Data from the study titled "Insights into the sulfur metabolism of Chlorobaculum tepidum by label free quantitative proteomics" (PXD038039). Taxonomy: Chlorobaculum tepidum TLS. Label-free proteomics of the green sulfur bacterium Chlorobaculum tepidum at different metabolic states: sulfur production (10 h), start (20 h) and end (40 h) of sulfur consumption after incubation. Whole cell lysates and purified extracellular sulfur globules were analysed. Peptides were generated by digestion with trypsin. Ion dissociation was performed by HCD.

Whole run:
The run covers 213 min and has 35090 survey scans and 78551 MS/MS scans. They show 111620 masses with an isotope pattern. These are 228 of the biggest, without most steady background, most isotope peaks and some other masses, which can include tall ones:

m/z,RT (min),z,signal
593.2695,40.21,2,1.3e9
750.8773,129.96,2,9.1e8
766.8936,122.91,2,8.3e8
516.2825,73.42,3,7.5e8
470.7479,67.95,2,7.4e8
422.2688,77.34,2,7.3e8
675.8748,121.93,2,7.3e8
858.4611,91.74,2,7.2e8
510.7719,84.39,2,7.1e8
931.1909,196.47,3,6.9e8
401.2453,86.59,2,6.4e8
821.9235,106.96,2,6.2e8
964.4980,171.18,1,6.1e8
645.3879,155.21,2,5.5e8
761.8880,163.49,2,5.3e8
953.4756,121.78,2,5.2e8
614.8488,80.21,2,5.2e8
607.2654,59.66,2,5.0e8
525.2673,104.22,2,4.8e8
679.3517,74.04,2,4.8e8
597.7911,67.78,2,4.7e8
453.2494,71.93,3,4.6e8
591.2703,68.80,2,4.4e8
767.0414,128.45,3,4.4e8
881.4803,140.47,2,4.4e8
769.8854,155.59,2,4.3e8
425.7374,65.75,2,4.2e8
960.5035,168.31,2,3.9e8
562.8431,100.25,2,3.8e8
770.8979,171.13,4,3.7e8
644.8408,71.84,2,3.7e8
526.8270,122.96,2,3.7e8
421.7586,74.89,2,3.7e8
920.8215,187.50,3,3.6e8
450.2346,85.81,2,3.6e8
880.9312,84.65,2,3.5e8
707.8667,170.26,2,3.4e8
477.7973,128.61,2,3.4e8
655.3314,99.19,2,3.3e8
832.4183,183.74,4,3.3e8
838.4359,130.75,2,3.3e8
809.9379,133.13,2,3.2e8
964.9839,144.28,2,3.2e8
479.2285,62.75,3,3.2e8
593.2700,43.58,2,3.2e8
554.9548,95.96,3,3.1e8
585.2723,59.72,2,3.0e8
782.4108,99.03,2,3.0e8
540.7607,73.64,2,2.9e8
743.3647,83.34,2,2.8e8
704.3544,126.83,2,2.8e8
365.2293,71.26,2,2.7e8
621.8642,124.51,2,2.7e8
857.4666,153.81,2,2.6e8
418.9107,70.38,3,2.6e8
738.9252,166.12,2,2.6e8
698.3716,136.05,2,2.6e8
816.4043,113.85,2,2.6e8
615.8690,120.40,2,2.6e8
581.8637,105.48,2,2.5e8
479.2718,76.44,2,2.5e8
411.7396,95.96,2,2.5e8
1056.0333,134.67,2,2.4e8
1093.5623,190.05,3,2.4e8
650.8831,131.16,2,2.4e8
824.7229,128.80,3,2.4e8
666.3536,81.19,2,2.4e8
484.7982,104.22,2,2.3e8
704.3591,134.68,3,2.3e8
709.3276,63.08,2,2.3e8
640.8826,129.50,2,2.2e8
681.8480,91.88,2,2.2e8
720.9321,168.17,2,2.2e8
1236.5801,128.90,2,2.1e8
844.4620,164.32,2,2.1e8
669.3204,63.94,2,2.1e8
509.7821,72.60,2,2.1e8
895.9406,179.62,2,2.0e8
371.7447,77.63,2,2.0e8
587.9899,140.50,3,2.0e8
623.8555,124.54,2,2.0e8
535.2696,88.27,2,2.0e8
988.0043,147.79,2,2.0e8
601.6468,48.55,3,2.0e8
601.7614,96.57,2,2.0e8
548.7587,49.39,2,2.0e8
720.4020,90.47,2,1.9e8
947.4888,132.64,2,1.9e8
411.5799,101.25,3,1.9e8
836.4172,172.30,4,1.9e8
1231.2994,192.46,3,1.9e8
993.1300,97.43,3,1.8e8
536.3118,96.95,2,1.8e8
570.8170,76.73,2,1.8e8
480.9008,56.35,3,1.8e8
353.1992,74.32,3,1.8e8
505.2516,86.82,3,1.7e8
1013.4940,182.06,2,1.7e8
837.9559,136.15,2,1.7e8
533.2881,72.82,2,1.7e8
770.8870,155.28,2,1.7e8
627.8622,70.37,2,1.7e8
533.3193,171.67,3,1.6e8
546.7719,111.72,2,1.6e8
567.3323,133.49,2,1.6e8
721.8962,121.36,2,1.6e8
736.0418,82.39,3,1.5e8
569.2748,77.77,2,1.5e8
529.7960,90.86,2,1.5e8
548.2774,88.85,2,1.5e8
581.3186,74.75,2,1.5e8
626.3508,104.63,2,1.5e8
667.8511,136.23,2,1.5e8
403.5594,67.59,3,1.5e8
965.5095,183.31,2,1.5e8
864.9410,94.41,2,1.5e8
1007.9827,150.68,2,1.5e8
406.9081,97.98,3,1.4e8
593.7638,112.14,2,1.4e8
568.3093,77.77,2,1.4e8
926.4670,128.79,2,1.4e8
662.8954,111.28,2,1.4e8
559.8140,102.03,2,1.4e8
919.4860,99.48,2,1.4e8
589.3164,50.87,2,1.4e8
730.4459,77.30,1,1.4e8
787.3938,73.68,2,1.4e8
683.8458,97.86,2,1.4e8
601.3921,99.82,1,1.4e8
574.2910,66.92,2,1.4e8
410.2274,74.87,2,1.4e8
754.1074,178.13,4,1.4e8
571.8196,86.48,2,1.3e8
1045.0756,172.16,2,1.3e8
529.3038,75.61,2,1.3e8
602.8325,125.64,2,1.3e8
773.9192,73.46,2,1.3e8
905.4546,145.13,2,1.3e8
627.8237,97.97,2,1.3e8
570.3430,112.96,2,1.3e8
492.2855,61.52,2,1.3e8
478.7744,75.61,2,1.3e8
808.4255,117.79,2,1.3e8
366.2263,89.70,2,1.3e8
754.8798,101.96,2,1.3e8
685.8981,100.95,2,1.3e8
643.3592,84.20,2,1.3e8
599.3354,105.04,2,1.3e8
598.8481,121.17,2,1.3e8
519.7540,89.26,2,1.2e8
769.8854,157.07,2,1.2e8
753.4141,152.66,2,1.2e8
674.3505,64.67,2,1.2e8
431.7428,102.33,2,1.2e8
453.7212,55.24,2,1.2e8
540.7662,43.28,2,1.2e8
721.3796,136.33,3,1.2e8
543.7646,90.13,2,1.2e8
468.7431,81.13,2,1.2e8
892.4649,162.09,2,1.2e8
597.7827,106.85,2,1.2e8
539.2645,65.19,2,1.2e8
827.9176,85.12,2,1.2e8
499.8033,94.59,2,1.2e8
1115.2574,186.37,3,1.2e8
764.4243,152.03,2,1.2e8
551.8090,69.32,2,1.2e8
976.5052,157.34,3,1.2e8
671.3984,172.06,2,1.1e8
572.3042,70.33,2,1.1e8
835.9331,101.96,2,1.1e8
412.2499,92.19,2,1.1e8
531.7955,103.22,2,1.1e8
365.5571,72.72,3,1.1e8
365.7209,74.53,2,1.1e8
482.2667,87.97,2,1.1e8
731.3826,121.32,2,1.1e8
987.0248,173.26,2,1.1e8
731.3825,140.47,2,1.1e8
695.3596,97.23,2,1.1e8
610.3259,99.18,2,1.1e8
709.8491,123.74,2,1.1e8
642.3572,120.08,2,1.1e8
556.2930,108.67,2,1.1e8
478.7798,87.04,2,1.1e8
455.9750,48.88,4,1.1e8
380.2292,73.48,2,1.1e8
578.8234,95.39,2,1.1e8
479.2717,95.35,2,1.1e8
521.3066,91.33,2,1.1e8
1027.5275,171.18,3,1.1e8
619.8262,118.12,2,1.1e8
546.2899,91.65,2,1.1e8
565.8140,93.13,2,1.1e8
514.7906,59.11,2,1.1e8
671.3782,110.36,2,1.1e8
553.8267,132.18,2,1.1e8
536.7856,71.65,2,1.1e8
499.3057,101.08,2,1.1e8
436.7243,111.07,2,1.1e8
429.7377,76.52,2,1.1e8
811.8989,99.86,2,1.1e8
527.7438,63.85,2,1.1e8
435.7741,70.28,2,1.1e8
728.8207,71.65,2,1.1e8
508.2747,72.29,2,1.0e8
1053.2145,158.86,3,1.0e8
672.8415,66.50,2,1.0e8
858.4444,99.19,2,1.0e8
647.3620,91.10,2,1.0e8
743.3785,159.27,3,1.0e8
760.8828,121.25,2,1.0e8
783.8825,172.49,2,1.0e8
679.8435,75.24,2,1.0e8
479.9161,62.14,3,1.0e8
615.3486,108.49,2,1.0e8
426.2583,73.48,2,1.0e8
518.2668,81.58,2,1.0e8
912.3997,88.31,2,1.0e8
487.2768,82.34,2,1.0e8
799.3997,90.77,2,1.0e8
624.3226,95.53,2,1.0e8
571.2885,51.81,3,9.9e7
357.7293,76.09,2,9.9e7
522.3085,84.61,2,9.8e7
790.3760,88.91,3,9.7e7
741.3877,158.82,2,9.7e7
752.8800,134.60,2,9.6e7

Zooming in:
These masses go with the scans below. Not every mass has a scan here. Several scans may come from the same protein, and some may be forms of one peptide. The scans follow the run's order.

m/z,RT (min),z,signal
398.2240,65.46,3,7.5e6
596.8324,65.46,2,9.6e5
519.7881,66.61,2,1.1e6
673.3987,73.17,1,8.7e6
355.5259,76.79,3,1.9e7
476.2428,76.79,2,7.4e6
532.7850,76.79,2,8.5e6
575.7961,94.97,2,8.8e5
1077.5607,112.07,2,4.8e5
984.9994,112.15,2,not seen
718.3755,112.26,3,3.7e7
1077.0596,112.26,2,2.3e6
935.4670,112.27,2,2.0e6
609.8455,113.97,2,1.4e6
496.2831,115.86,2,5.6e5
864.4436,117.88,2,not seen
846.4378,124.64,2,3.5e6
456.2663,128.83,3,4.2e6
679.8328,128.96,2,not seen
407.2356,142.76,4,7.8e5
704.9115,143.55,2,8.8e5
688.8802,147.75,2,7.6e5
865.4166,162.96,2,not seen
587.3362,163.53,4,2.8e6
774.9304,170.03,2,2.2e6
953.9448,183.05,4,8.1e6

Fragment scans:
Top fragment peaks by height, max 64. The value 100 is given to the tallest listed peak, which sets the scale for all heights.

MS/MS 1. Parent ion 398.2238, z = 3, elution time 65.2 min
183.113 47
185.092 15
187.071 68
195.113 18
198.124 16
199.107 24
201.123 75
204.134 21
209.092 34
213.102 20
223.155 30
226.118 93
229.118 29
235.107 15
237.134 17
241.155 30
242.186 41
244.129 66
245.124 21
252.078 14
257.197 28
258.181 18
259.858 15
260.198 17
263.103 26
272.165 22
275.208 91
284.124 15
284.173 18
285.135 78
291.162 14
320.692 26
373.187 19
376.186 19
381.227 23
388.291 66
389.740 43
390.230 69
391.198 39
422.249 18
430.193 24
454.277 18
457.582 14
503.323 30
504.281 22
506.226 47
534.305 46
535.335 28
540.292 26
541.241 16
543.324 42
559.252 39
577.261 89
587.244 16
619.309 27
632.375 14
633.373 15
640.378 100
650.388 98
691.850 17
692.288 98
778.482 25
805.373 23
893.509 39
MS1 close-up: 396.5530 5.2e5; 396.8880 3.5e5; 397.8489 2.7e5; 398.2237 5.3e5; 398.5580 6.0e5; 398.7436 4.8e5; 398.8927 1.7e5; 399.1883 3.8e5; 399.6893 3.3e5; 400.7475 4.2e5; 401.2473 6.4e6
Interpreted peaks: 275.208: y2, 388.291: y3, 503.323: y4, 650.388: y5, 778.482: y6, 893.509: y7, 540.292: y9++, 229.118: b2, 805.373: b7, 257.197: y2-H2O, 258.181: y2-NH3, 632.375: y5-H2O, 201.123: a2, 376.186: internal FDI, 391.198: internal DKF, 430.193: internal DADK, 504.281: internal KFDI, 506.226: internal DKFD
Suggested sequence: IDADKFDIKK
Conf.: confident, 99%
Other candidates: none close

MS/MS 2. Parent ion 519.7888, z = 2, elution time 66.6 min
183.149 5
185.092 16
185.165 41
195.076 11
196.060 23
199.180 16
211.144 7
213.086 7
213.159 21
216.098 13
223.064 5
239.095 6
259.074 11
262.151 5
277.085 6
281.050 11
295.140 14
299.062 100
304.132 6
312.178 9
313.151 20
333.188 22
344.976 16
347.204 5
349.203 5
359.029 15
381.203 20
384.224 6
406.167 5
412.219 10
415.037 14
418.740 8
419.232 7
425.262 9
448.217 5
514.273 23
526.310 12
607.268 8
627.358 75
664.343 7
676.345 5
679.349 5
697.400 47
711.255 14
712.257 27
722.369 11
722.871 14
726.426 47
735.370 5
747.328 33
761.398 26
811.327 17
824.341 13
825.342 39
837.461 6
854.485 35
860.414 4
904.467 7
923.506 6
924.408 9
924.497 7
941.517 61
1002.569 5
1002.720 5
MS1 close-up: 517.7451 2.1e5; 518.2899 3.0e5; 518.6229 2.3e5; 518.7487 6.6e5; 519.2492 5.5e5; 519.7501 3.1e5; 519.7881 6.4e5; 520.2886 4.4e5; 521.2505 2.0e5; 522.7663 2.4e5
Interpreted peaks: 312.178: y2, 425.262: y3, 526.310: y4, 627.358: y5, 726.426: y6, 854.485: y7, 941.517: y8, 185.092: b2, 313.151: b3, 412.219: b4, 837.461: y7-NH3, 418.740: y7-H2O++, 419.232: y7-NH3++, 923.506: y8-H2O, 924.497: y8-NH3, 295.140: b3-H2O, 384.224: a4
Suggested sequence: PSQVTTIHR
Conf.: confident, 99%
Other candidates: none close

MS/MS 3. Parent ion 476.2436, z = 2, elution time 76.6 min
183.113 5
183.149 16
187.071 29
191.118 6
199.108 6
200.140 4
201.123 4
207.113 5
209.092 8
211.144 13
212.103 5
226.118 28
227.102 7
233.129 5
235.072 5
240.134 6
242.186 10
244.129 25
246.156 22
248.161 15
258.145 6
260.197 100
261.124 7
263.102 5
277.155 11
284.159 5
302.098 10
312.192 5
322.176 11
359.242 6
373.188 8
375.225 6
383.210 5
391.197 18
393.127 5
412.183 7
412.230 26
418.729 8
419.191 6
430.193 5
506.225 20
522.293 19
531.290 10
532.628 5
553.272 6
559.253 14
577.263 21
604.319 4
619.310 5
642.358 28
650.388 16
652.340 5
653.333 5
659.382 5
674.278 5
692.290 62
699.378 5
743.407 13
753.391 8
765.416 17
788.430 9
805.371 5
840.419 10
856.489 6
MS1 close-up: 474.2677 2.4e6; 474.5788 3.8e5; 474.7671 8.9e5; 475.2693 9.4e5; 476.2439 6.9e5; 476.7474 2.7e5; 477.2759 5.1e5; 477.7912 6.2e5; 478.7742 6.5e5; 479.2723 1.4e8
Interpreted peaks: 260.197: y2, 375.225: y3, 522.293: y4, 650.388: y5, 765.416: y6, 383.210: y6++, 418.729: y7++, 187.071: b2, 302.098: b3, 430.193: b4, 577.263: b5, 692.290: b6, 805.371: b7, 242.186: y2-H2O, 412.183: b4-H2O, 559.253: b5-H2O, 674.278: b6-H2O, 244.129: internal DK, 263.102: internal FD, 391.197: internal DKF, 506.225: internal DKFD
Suggested sequence: DADKFDIK
Conf.: confident, 99%
Other candidates: none close

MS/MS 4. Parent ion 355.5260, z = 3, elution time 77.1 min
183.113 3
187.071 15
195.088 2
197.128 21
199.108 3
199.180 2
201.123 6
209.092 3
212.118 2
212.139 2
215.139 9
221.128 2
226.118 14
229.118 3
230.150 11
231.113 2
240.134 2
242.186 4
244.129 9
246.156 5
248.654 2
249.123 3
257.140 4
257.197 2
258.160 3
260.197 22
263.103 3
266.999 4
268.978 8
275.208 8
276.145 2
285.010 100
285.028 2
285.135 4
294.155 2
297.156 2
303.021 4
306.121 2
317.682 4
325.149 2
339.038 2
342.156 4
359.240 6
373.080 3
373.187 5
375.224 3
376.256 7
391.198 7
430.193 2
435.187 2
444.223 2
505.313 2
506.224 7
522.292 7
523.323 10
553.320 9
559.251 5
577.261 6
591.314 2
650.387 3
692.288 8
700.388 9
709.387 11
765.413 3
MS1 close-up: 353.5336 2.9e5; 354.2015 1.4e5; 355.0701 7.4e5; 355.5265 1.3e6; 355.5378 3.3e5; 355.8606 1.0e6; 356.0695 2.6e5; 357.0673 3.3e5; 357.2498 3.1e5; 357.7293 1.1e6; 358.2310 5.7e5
Against scan 3, this peptide measures about 113.08 Da heavier. The two peak together, so the shorter may have broken off the longer in the ion source. The peaks in common include scan 3's y2, y3, y4, y5 and y6.
Interpreted peaks: 260.197: y2, 375.224: y3, 522.292: y4, 650.387: y5, 765.413: y6, 229.118: b2, 242.186: y2-H2O, 201.123: a2
Suggested sequence: IDADKFDIK
Conf.: fairly confident, 90%
Other candidates: none close

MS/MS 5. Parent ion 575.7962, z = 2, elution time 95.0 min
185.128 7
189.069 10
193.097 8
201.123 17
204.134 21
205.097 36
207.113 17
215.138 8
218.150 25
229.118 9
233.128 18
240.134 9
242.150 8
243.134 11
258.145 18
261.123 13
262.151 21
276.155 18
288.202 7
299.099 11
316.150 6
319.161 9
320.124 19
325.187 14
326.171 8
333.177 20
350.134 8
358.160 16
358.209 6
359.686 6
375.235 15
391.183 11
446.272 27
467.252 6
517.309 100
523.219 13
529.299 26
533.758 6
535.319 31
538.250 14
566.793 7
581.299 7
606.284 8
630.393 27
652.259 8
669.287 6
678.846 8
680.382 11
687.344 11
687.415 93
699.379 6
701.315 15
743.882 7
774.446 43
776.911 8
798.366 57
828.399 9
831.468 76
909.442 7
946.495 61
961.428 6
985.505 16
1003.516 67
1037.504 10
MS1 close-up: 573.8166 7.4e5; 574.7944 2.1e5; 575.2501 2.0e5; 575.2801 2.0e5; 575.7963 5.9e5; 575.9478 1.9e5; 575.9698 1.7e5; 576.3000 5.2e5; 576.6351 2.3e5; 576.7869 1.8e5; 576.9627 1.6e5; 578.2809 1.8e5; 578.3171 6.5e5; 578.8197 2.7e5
Interpreted peaks: 262.151: y2, 375.235: y3, 446.272: y4, 517.309: y5, 630.393: y6, 687.415: y7, 774.446: y8, 831.468: y9, 946.495: y10, 1003.516: y11, 205.097: b2, 320.124: b3, 358.209: y3-NH3, 985.505: y11-H2O, 566.793: parent-H2O++, 185.128: internal IA, 201.123: internal LS, 240.134: internal SGI-H2O, 242.150: internal GIA, 258.145: internal SGI
Suggested sequence: FGDGSGIAALSR
Conf.: confident, 99%
Other candidates: none close
Further peaks fit a co-eluting peptide: GMYPYFDEK, charge 2, m/z 575.25; its peaks: 189.069: b2, 276.155: y2, 391.183: y3, 538.250: y4, 701.315: y5, 798.366: y6, 961.428: y7

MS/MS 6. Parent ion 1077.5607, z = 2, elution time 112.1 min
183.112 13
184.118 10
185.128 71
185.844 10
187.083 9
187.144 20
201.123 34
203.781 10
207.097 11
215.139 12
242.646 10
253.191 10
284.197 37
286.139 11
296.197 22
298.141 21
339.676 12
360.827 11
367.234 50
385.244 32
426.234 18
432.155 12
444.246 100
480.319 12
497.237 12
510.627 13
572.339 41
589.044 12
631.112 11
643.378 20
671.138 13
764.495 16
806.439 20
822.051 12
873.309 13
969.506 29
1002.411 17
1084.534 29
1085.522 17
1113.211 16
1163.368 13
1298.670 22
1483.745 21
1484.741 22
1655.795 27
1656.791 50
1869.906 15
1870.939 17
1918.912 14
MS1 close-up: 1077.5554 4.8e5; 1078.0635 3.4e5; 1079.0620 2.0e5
Interpreted peaks: 444.246: y4, 572.339: y5, 643.378: y6, 806.439: y7, 969.506: y8, 1084.534: y9, 1298.670: y11, 1483.745: y13, 1655.795: y15, 1869.906: y17, 185.128: b2, 284.197: b3, 385.244: b4, 426.234: y4-H2O, 367.234: b4-H2O, 480.319: b5-H2O, 183.112: internal VT-H2O, 187.144: internal TL-CO, 201.123: internal VT, 215.139: internal TL, 286.139: internal LGD, 298.141: internal PAE, 1484.741: y13 isotope, 1656.791: y15 isotope
Suggested sequence: AIVTLGDGQTIDYYAKPAEK via the M+1 peak
Conf.: confident, 99%
Other candidates: none close

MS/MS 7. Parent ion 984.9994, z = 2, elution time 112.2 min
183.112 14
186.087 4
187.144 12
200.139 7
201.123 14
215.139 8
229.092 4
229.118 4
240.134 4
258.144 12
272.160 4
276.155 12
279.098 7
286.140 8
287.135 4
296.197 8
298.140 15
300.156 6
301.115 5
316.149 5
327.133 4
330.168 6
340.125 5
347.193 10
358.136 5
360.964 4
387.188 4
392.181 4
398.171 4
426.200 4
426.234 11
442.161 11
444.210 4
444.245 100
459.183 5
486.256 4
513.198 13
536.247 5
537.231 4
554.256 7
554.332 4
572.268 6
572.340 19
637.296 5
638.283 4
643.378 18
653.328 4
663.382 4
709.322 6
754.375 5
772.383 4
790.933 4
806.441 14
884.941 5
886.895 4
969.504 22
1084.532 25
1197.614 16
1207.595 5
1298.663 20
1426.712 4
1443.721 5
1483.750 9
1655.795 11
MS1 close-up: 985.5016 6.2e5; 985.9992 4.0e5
Interpreted peaks: 276.155: y2, 347.193: y3, 444.245: y4, 572.340: y5, 643.378: y6, 806.441: y7, 969.504: y8, 1084.532: y9, 1197.614: y10, 1298.663: y11, 1426.712: y12, 1483.750: y13, 1655.795: y15, 884.941: y16++, 201.123: b2, 486.256: b5, 772.383: b8, 258.144: y2-H2O, 330.168: y3-NH3, 426.234: y4-H2O, 554.332: y5-H2O, 183.112: b2-H2O, 296.197: b3-H2O, 653.328: b7-H2O, 754.375: b8-H2O, 186.087: internal GQ, 187.144: internal TL-CO, 200.139: internal AK, 215.139: internal TL, 229.118: internal ID, 272.160: internal TLG, 279.098: internal DY, 286.140: internal LGD, 287.135: internal GQT, 298.140: internal PAE, 301.115: internal DGQ, 327.133: internal YY, 358.136: internal GDGQ, 387.188: internal TLGD, 392.181: internal IDY, 398.171: internal YYA, 442.161: internal DYY, 513.198: internal DYYA
Suggested sequence: VTLGDGQTIDYYAKPAEK
Conf.: confident, 99%
Other candidates: none close

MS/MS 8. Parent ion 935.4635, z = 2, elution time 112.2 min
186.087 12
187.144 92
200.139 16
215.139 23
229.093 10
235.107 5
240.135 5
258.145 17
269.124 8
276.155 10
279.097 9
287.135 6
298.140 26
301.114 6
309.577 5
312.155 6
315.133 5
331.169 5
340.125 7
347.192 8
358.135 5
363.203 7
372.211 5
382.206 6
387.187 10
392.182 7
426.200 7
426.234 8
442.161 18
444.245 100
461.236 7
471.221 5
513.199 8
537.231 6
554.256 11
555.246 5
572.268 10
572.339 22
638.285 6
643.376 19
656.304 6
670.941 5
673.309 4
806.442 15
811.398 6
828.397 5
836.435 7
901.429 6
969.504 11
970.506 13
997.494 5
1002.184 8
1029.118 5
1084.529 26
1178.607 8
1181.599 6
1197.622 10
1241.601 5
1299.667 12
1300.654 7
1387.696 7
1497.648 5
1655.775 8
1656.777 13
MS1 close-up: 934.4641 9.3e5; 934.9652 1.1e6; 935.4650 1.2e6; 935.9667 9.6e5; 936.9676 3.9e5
Compared with scan 7, this peptide measures about 99.07 Da lighter. The peaks in common include scan 7's y4, y5, y6, y7, y8, y9, y10 and y15. Moved by the same mass: that scan's b5 to 387.187 (b4 here), b8 to 673.309 (b7 here).
Interpreted peaks: 276.155: y2, 347.192: y3, 444.245: y4, 572.339: y5, 643.376: y6, 806.442: y7, 969.504: y8, 1084.529: y9, 1197.622: y10, 1655.775: y15, 828.397: y15++, 215.139: b2, 387.187: b4, 572.268: b6, 673.309: b7, 901.429: b9, 258.145: y2-H2O, 426.234: y4-H2O, 426.200: b5-H2O, 554.256: b6-H2O, 555.246: b6-NH3, 187.144: a2, 186.087: internal GQ, 200.139: internal AK, 235.107: internal YA, 269.124: internal GQT-H2O, 279.097: internal DY, 287.135: internal GQT, 298.140: internal PAE, 301.114: internal DGQ, 358.135: internal GDGQ, 363.203: internal YAK, 392.182: internal IDY, 442.161: internal DYY, 513.199: internal DYYA, 1656.777: y15 isotope
Suggested sequence: TLGDGQTIDYYAKPAEK
Conf.: confident, 99%
Other candidates: none close

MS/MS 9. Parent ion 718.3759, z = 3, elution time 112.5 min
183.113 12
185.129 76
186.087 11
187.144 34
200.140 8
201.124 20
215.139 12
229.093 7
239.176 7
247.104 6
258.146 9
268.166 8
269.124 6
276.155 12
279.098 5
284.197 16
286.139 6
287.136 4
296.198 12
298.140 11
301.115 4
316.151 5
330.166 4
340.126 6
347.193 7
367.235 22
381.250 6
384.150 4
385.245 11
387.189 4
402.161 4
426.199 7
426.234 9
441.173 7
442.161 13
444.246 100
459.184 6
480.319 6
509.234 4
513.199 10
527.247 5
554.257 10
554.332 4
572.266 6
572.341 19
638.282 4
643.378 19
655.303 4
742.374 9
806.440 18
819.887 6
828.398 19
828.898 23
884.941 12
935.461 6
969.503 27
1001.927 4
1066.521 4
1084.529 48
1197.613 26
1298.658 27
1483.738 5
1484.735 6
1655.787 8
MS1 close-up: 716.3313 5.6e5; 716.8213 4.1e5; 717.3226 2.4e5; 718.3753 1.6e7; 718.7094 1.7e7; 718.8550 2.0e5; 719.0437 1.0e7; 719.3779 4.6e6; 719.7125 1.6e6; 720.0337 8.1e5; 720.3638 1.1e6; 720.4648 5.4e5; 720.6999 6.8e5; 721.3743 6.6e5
Compared with scan 7, the neutral mass is about 184.12 Da heavier. Shared peaks include scan 7's y7, y8, y9, y10, y11, y13, y15 and y16++. Moved by the same mass: that scan's b2 to 385.245 (b4 here).
Interpreted peaks: 276.155: y2, 347.193: y3, 444.246: y4, 572.341: y5, 643.378: y6, 806.440: y7, 969.503: y8, 1084.529: y9, 1197.613: y10, 1298.658: y11, 1483.738: y13, 742.374: y13++, 1655.787: y15, 828.398: y15++, 884.941: y16++, 935.461: y17++, 185.129: b2, 284.197: b3, 385.245: b4, 258.146: y2-H2O, 330.166: y3-NH3, 426.234: y4-H2O, 554.332: y5-H2O, 1066.521: y9-H2O, 819.887: y15-NH3++, 367.235: b4-H2O, 480.319: b5-H2O, 183.113: internal VT-H2O, 186.087: internal GQ, 187.144: internal TL-CO, 200.140: internal AK, 201.124: internal VT, 215.139: internal TL, 269.124: internal GQT-H2O, 279.098: internal DY, 286.139: internal LGD, 287.136: internal GQT, 298.140: internal PAE, 301.115: internal DGQ, 387.189: internal TLGD, 402.161: internal DGQT, 442.161: internal DYY, 513.199: internal DYYA, 828.898: y15++ isotope, 1484.735: y13 isotope
Suggested sequence: AIVTLGDGQTIDYYAKPAEK
Conf.: confident, 99%
Other candidates: none close

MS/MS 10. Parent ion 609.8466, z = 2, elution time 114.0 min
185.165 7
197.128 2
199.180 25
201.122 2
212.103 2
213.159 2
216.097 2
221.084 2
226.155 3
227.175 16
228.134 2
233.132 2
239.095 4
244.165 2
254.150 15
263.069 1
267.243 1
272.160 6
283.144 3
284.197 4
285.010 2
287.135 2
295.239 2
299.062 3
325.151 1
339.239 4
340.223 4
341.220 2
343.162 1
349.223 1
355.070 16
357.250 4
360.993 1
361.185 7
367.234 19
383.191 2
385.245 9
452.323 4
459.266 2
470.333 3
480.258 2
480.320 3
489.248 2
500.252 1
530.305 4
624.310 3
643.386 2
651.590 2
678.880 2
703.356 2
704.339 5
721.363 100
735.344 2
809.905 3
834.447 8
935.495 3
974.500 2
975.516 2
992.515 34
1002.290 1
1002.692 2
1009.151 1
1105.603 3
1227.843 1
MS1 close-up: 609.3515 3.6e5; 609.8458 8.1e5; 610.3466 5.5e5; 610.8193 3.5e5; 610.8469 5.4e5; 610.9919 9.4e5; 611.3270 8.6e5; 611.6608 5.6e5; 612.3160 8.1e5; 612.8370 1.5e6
Interpreted peaks: 480.258: y4, 624.310: y6, 721.363: y7, 361.185: y7++, 834.447: y8, 935.495: y9, 992.515: y10, 1105.603: y11, 227.175: b2, 284.197: b3, 385.245: b4, 703.356: y7-H2O, 704.339: y7-NH3, 974.500: y10-H2O, 367.234: b4-H2O, 480.320: b5-H2O, 199.180: a2, 357.250: a4, 254.150: internal LGT-H2O, 272.160: internal LGT, 343.162: internal PGST
Suggested sequence: LLGTIPGSTGFR
Conf.: confident, 99%
Other candidates: none close

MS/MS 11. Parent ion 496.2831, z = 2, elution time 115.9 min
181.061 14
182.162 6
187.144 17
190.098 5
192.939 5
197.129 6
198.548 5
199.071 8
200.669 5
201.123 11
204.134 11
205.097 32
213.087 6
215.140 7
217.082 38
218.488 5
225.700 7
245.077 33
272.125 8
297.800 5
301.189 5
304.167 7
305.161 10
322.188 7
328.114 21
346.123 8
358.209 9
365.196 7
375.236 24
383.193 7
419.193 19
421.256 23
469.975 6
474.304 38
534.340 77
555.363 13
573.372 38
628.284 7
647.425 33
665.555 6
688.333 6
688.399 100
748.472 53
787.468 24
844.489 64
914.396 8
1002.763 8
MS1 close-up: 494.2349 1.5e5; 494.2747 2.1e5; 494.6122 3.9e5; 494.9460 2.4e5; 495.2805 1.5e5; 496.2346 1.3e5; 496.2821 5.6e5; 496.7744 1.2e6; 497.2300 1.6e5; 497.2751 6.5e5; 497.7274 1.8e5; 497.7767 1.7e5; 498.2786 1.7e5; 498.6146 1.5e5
Interpreted peaks: 375.236: y3, 474.304: y4, 573.372: y5, 688.399: y6, 787.468: y7, 844.489: y8, 205.097: b2, 304.167: b3, 419.193: b4, 358.209: y3-NH3, 555.363: y5-H2O, 201.123: internal SI, 272.125: internal GVD
Suggested sequence: FGVDVVSIR
Conf.: confident, 99%
Other candidates: none close
Further peaks fit a co-eluting peptide: DETIIVFR, charge 2, m/z 496.77; its peaks: 245.077: b2, 322.188: y2, 346.123: b3, 421.256: y3, 534.340: y4, 647.425: y5, 748.472: y6

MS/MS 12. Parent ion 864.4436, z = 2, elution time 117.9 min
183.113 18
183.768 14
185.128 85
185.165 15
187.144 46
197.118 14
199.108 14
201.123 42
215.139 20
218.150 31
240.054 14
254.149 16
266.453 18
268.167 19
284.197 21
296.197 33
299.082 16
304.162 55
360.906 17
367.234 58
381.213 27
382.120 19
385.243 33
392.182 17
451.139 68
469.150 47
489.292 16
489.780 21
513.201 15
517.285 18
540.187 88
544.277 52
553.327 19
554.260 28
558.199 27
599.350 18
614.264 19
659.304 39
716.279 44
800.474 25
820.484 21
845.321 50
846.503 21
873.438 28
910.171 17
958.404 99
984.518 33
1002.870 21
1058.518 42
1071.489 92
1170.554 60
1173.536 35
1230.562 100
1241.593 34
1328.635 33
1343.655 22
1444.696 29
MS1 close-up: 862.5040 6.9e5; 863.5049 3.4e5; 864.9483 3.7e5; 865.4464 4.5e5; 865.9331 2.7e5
Relative to scan 9, this peptide measures about 425.23 Da lighter. The peaks in common include scan 9's b2, b3 and b4. Moved by the same mass: that scan's y6 to 218.150 (y2 here), y7 to 381.213 (y3 here), y8 to 544.277 (y4 here), y9 to 659.304 (y5 here), y11 to 873.438 (y7 here).
Interpreted peaks: 218.150: y2, 381.213: y3, 544.277: y4, 659.304: y5, 873.438: y7, 1058.518: y9, 1173.536: y10, 1230.562: y11, 1343.655: y12, 1444.696: y13, 185.128: b2, 284.197: b3, 385.243: b4, 201.123: y2-NH3, 367.234: b4-H2O, 392.182: internal IDY, 513.201: internal DYYA
Suggested sequence: AIVTLGDGQTIDYYAK
Conf.: confident, 99%
Other candidates: none close

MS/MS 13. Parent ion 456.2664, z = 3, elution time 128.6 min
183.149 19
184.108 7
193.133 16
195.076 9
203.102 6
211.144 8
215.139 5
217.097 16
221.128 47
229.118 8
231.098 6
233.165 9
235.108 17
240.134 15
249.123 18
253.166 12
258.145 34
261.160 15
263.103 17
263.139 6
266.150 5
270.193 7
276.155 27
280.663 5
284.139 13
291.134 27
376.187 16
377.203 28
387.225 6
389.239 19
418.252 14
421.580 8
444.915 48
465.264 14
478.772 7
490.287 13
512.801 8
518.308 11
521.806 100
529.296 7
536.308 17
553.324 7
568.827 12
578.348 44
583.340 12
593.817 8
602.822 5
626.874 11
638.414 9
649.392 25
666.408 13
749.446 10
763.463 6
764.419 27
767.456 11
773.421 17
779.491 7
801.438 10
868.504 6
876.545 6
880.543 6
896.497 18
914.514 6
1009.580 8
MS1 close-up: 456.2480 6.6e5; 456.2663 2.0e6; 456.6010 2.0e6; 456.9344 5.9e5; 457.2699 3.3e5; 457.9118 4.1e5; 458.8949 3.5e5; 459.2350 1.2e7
Interpreted peaks: 276.155: y2, 377.203: y3, 490.287: y4, 773.421: y6, 465.264: y7++, 521.806: y8++, 578.348: y9++, 626.874: y10++, 418.252: y10+++, 258.145: y2-H2O, 512.801: y8-H2O++, 195.076: b2-NH3, 184.108: a2, 553.324: internal LRPW, 763.463: internal PLLRPW
Suggested sequence: NPLLRPWLTEK
Conf.: confident, 99%
Other candidates: none close

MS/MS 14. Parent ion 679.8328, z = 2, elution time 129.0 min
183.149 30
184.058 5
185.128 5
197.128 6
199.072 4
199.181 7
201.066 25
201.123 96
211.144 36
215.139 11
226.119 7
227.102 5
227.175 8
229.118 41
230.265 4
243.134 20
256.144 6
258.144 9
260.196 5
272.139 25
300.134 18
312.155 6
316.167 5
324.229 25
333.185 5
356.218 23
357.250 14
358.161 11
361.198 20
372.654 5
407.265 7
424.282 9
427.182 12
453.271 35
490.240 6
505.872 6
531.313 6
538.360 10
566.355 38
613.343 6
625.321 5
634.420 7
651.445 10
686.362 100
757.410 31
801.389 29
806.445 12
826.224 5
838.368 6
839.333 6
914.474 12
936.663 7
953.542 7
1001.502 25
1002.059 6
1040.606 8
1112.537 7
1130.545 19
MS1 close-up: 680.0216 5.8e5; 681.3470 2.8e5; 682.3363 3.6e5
Interpreted peaks: 361.198: y2, 490.240: y3, 686.362: y5, 801.389: y6, 914.474: y7, 1001.502: y8, 1130.545: y9, 229.118: b2, 358.161: b3, 1112.537: y9-H2O, 427.182: b4-H2O, 201.123: a2, 197.128: internal PV, 215.139: internal IE-CO, 243.134: internal IE, 312.155: internal DPV
Suggested sequence: DIESIDPVEWR
Conf.: confident, 99%
Other candidates: none close

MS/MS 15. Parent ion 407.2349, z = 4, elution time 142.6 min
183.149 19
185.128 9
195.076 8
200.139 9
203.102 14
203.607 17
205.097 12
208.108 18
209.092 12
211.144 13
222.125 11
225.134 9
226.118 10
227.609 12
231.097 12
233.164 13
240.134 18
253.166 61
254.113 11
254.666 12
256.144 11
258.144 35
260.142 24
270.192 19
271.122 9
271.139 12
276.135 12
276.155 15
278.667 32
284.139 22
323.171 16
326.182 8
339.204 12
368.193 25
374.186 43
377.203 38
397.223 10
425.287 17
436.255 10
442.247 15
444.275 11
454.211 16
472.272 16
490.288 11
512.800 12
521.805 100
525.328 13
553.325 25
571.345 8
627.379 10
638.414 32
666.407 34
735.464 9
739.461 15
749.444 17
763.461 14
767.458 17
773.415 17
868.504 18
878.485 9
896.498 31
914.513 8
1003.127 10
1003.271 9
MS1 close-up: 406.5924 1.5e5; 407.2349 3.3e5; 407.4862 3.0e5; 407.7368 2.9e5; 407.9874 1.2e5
Relative to scan 13, the neutral mass is about 259.13 Da heavier. Shared peaks include scan 13's y2, y3, y4, y6 and y8++.
Interpreted peaks: 276.155: y2, 377.203: y3, 490.288: y4, 773.415: y6, 521.805: y8++, 260.142: b2, 374.186: b3, 258.144: y2-H2O, 472.272: y4-H2O, 512.800: y8-H2O++, 454.211: b4-NH3, 227.609: b4-NH3++, 397.223: internal PWL, 553.325: internal LRPW, 763.461: internal PLLRPW
Suggested sequence: MKNPLLRPWLTEK
Conf.: confident, 99%
Other candidates: none close

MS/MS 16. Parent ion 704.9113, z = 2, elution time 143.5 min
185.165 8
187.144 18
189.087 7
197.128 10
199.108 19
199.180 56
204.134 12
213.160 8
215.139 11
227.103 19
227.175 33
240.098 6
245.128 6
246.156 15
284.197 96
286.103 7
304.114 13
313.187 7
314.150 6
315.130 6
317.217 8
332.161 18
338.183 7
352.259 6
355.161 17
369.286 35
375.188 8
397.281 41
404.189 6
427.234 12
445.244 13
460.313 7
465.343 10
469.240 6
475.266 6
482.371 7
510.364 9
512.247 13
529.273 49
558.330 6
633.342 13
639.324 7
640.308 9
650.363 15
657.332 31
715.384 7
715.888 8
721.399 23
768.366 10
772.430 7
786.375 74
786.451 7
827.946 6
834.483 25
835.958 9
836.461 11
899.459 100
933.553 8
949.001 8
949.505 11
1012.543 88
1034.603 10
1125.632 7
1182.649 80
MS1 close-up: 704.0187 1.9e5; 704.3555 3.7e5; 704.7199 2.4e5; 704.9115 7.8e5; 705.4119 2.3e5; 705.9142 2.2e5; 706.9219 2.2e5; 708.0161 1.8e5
Interpreted peaks: 246.156: y2, 529.273: y5, 657.332: y6, 786.375: y7, 899.459: y8, 1012.543: y9, 1125.632: y10, 1182.649: y11, 227.175: b2, 284.197: b3, 397.281: b4, 510.364: b5, 512.247: y5-NH3, 639.324: y6-H2O, 640.308: y6-NH3, 768.366: y7-H2O, 199.180: a2, 369.286: a4, 482.371: a5, 355.161: internal EQP
Suggested sequence: ILGLLLEQPGEAR
Conf.: confident, 99%
Other candidates: none close

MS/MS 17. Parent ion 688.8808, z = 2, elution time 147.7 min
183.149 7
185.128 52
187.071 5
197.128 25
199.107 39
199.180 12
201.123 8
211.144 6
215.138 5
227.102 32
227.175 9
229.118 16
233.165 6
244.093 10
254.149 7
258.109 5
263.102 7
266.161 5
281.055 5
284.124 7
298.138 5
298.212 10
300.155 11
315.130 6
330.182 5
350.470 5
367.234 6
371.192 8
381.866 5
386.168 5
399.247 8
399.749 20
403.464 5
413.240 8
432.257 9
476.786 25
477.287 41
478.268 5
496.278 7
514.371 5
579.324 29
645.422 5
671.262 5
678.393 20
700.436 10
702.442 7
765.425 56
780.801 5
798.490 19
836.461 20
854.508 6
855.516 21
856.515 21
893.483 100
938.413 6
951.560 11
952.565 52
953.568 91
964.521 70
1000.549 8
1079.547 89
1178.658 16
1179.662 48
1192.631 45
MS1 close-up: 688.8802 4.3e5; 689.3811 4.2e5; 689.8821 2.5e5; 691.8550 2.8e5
Interpreted peaks: 432.257: y4, 579.324: y5, 678.393: y6, 765.425: y7, 836.461: y8, 893.483: y9, 964.521: y10, 1079.547: y11, 1192.631: y12, 185.128: b2, 298.212: b3, 413.240: b4, 187.071: internal DA, 199.180: internal LL-CO, 201.123: internal LS, 227.175: internal LL, 229.118: internal LD, 244.093: internal DAG, 300.155: internal LDA, 315.130: internal DAGA
Suggested sequence: ALLDAGASVFGLSR
Conf.: confident, 99%
Other candidates: none close

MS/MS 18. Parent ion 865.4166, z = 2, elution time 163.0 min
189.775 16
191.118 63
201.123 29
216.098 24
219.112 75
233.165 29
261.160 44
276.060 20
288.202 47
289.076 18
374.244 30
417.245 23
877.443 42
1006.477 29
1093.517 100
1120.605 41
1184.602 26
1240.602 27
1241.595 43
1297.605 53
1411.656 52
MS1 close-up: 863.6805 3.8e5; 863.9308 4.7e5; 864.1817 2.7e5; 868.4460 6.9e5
Interpreted peaks: 288.202: y2, 417.245: y3, 877.443: y7, 1006.477: y8, 1093.517: y9, 1297.605: y11, 1411.656: y12, 219.112: b2, 191.118: a2, 201.123: internal SL
Suggested sequence: FAVNGFSESLMEELR via the M+1 peak
Conf.: confident, 99%
Other candidates: none close

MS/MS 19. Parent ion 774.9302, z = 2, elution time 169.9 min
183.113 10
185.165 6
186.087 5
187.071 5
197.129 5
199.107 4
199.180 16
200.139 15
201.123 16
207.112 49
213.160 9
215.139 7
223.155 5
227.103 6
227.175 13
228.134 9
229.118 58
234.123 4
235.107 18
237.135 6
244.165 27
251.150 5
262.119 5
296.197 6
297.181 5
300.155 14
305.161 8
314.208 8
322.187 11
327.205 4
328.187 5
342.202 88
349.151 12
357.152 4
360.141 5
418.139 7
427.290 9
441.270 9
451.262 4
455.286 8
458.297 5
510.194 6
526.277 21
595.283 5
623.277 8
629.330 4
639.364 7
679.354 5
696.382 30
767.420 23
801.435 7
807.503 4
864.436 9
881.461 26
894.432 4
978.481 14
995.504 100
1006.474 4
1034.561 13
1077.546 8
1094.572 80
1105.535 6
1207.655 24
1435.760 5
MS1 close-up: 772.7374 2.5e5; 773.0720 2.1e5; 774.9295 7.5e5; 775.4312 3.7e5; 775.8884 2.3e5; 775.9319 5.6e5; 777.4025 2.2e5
Interpreted peaks: 322.187: y2, 526.277: y4, 639.364: y5, 696.382: y6, 767.420: y7, 881.461: y8, 995.504: y9, 1094.572: y10, 1207.655: y11, 1435.760: y13, 229.118: b2, 342.202: b3, 455.286: b4, 305.161: y2-NH3, 679.354: y6-NH3, 864.436: y8-NH3, 978.481: y9-NH3, 1077.546: y10-NH3, 201.123: a2, 314.208: a3, 427.290: a4, 185.165: internal LV-CO, 186.087: internal NA, 199.180: internal LL-CO, 213.160: internal LV, 227.175: internal LL, 228.134: internal GIG, 327.205: internal LVN, 357.152: internal NNAG, 441.270: internal DLLV
Suggested sequence: IDLLVNNAGIGFFR
Conf.: confident, 99%
Other candidates: none close

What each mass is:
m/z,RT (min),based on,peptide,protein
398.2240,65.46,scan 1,IDADKFDIKK,rplW
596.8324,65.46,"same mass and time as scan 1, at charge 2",IDADKFDIKK,rplW
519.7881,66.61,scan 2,PSQVTTIHR,recD
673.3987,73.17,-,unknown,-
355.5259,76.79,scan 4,IDADKFDIK,rplW
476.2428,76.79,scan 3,DADKFDIK,rplW
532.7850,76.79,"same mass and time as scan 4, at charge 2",IDADKFDIK,rplW
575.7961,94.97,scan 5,FGDGSGIAALSR,recD
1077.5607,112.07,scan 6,AIVTLGDGQTIDYYAKPAEK via the M+1 peak,rplW
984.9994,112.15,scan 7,VTLGDGQTIDYYAKPAEK,rplW
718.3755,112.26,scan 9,AIVTLGDGQTIDYYAKPAEK,rplW
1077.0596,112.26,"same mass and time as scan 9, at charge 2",AIVTLGDGQTIDYYAKPAEK,rplW
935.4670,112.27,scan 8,TLGDGQTIDYYAKPAEK,rplW
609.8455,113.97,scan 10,LLGTIPGSTGFR,recD
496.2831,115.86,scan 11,FGVDVVSIR,rplW
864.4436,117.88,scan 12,AIVTLGDGQTIDYYAK,rplW
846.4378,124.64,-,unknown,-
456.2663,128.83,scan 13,NPLLRPWLTEK,rplW
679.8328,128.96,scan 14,DIESIDPVEWR,"Oxidoreductase, short-chain dehydrogenase/reductase family (Q8KAS0)"
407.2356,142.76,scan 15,MKNPLLRPWLTEK,rplW
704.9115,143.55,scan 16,ILGLLLEQPGEAR,recD
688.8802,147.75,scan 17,ALLDAGASVFGLSR,"Oxidoreductase, short-chain dehydrogenase/reductase family (Q8KAS0)"
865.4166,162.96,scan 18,FAVNGFSESLMEELR via the M+1 peak,"Oxidoreductase, short-chain dehydrogenase/reductase family (Q8KAS0)"
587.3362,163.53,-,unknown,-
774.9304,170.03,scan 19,IDLLVNNAGIGFFR,"Oxidoreductase, short-chain dehydrogenase/reductase family (Q8KAS0)"
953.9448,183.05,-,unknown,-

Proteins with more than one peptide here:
- Scans 1, 3, 4, 6, 7, 8, 9, 11, 12, 13 and 15: 10 peptides of Large ribosomal subunit protein uL23 (rplW, Q8KAH4). These scans cover residues 1-13, 30-39, 45-53 and 81-100 of its 103 residues.
- Scans 2, 5, 10 and 16: 4 peptides of RecBCD enzyme subunit RecD (recD, Q8KDI0). These scans cover residues 181-193, 231-251 and 334-345 of its 577 residues.
- Scans 14, 17, 18 and 19: 4 peptides of Oxidoreductase, short-chain dehydrogenase/reductase family (CT2085, Q8KAS0). These scans cover residues 24-37, 74-98 and 150-164 of its 223 residues.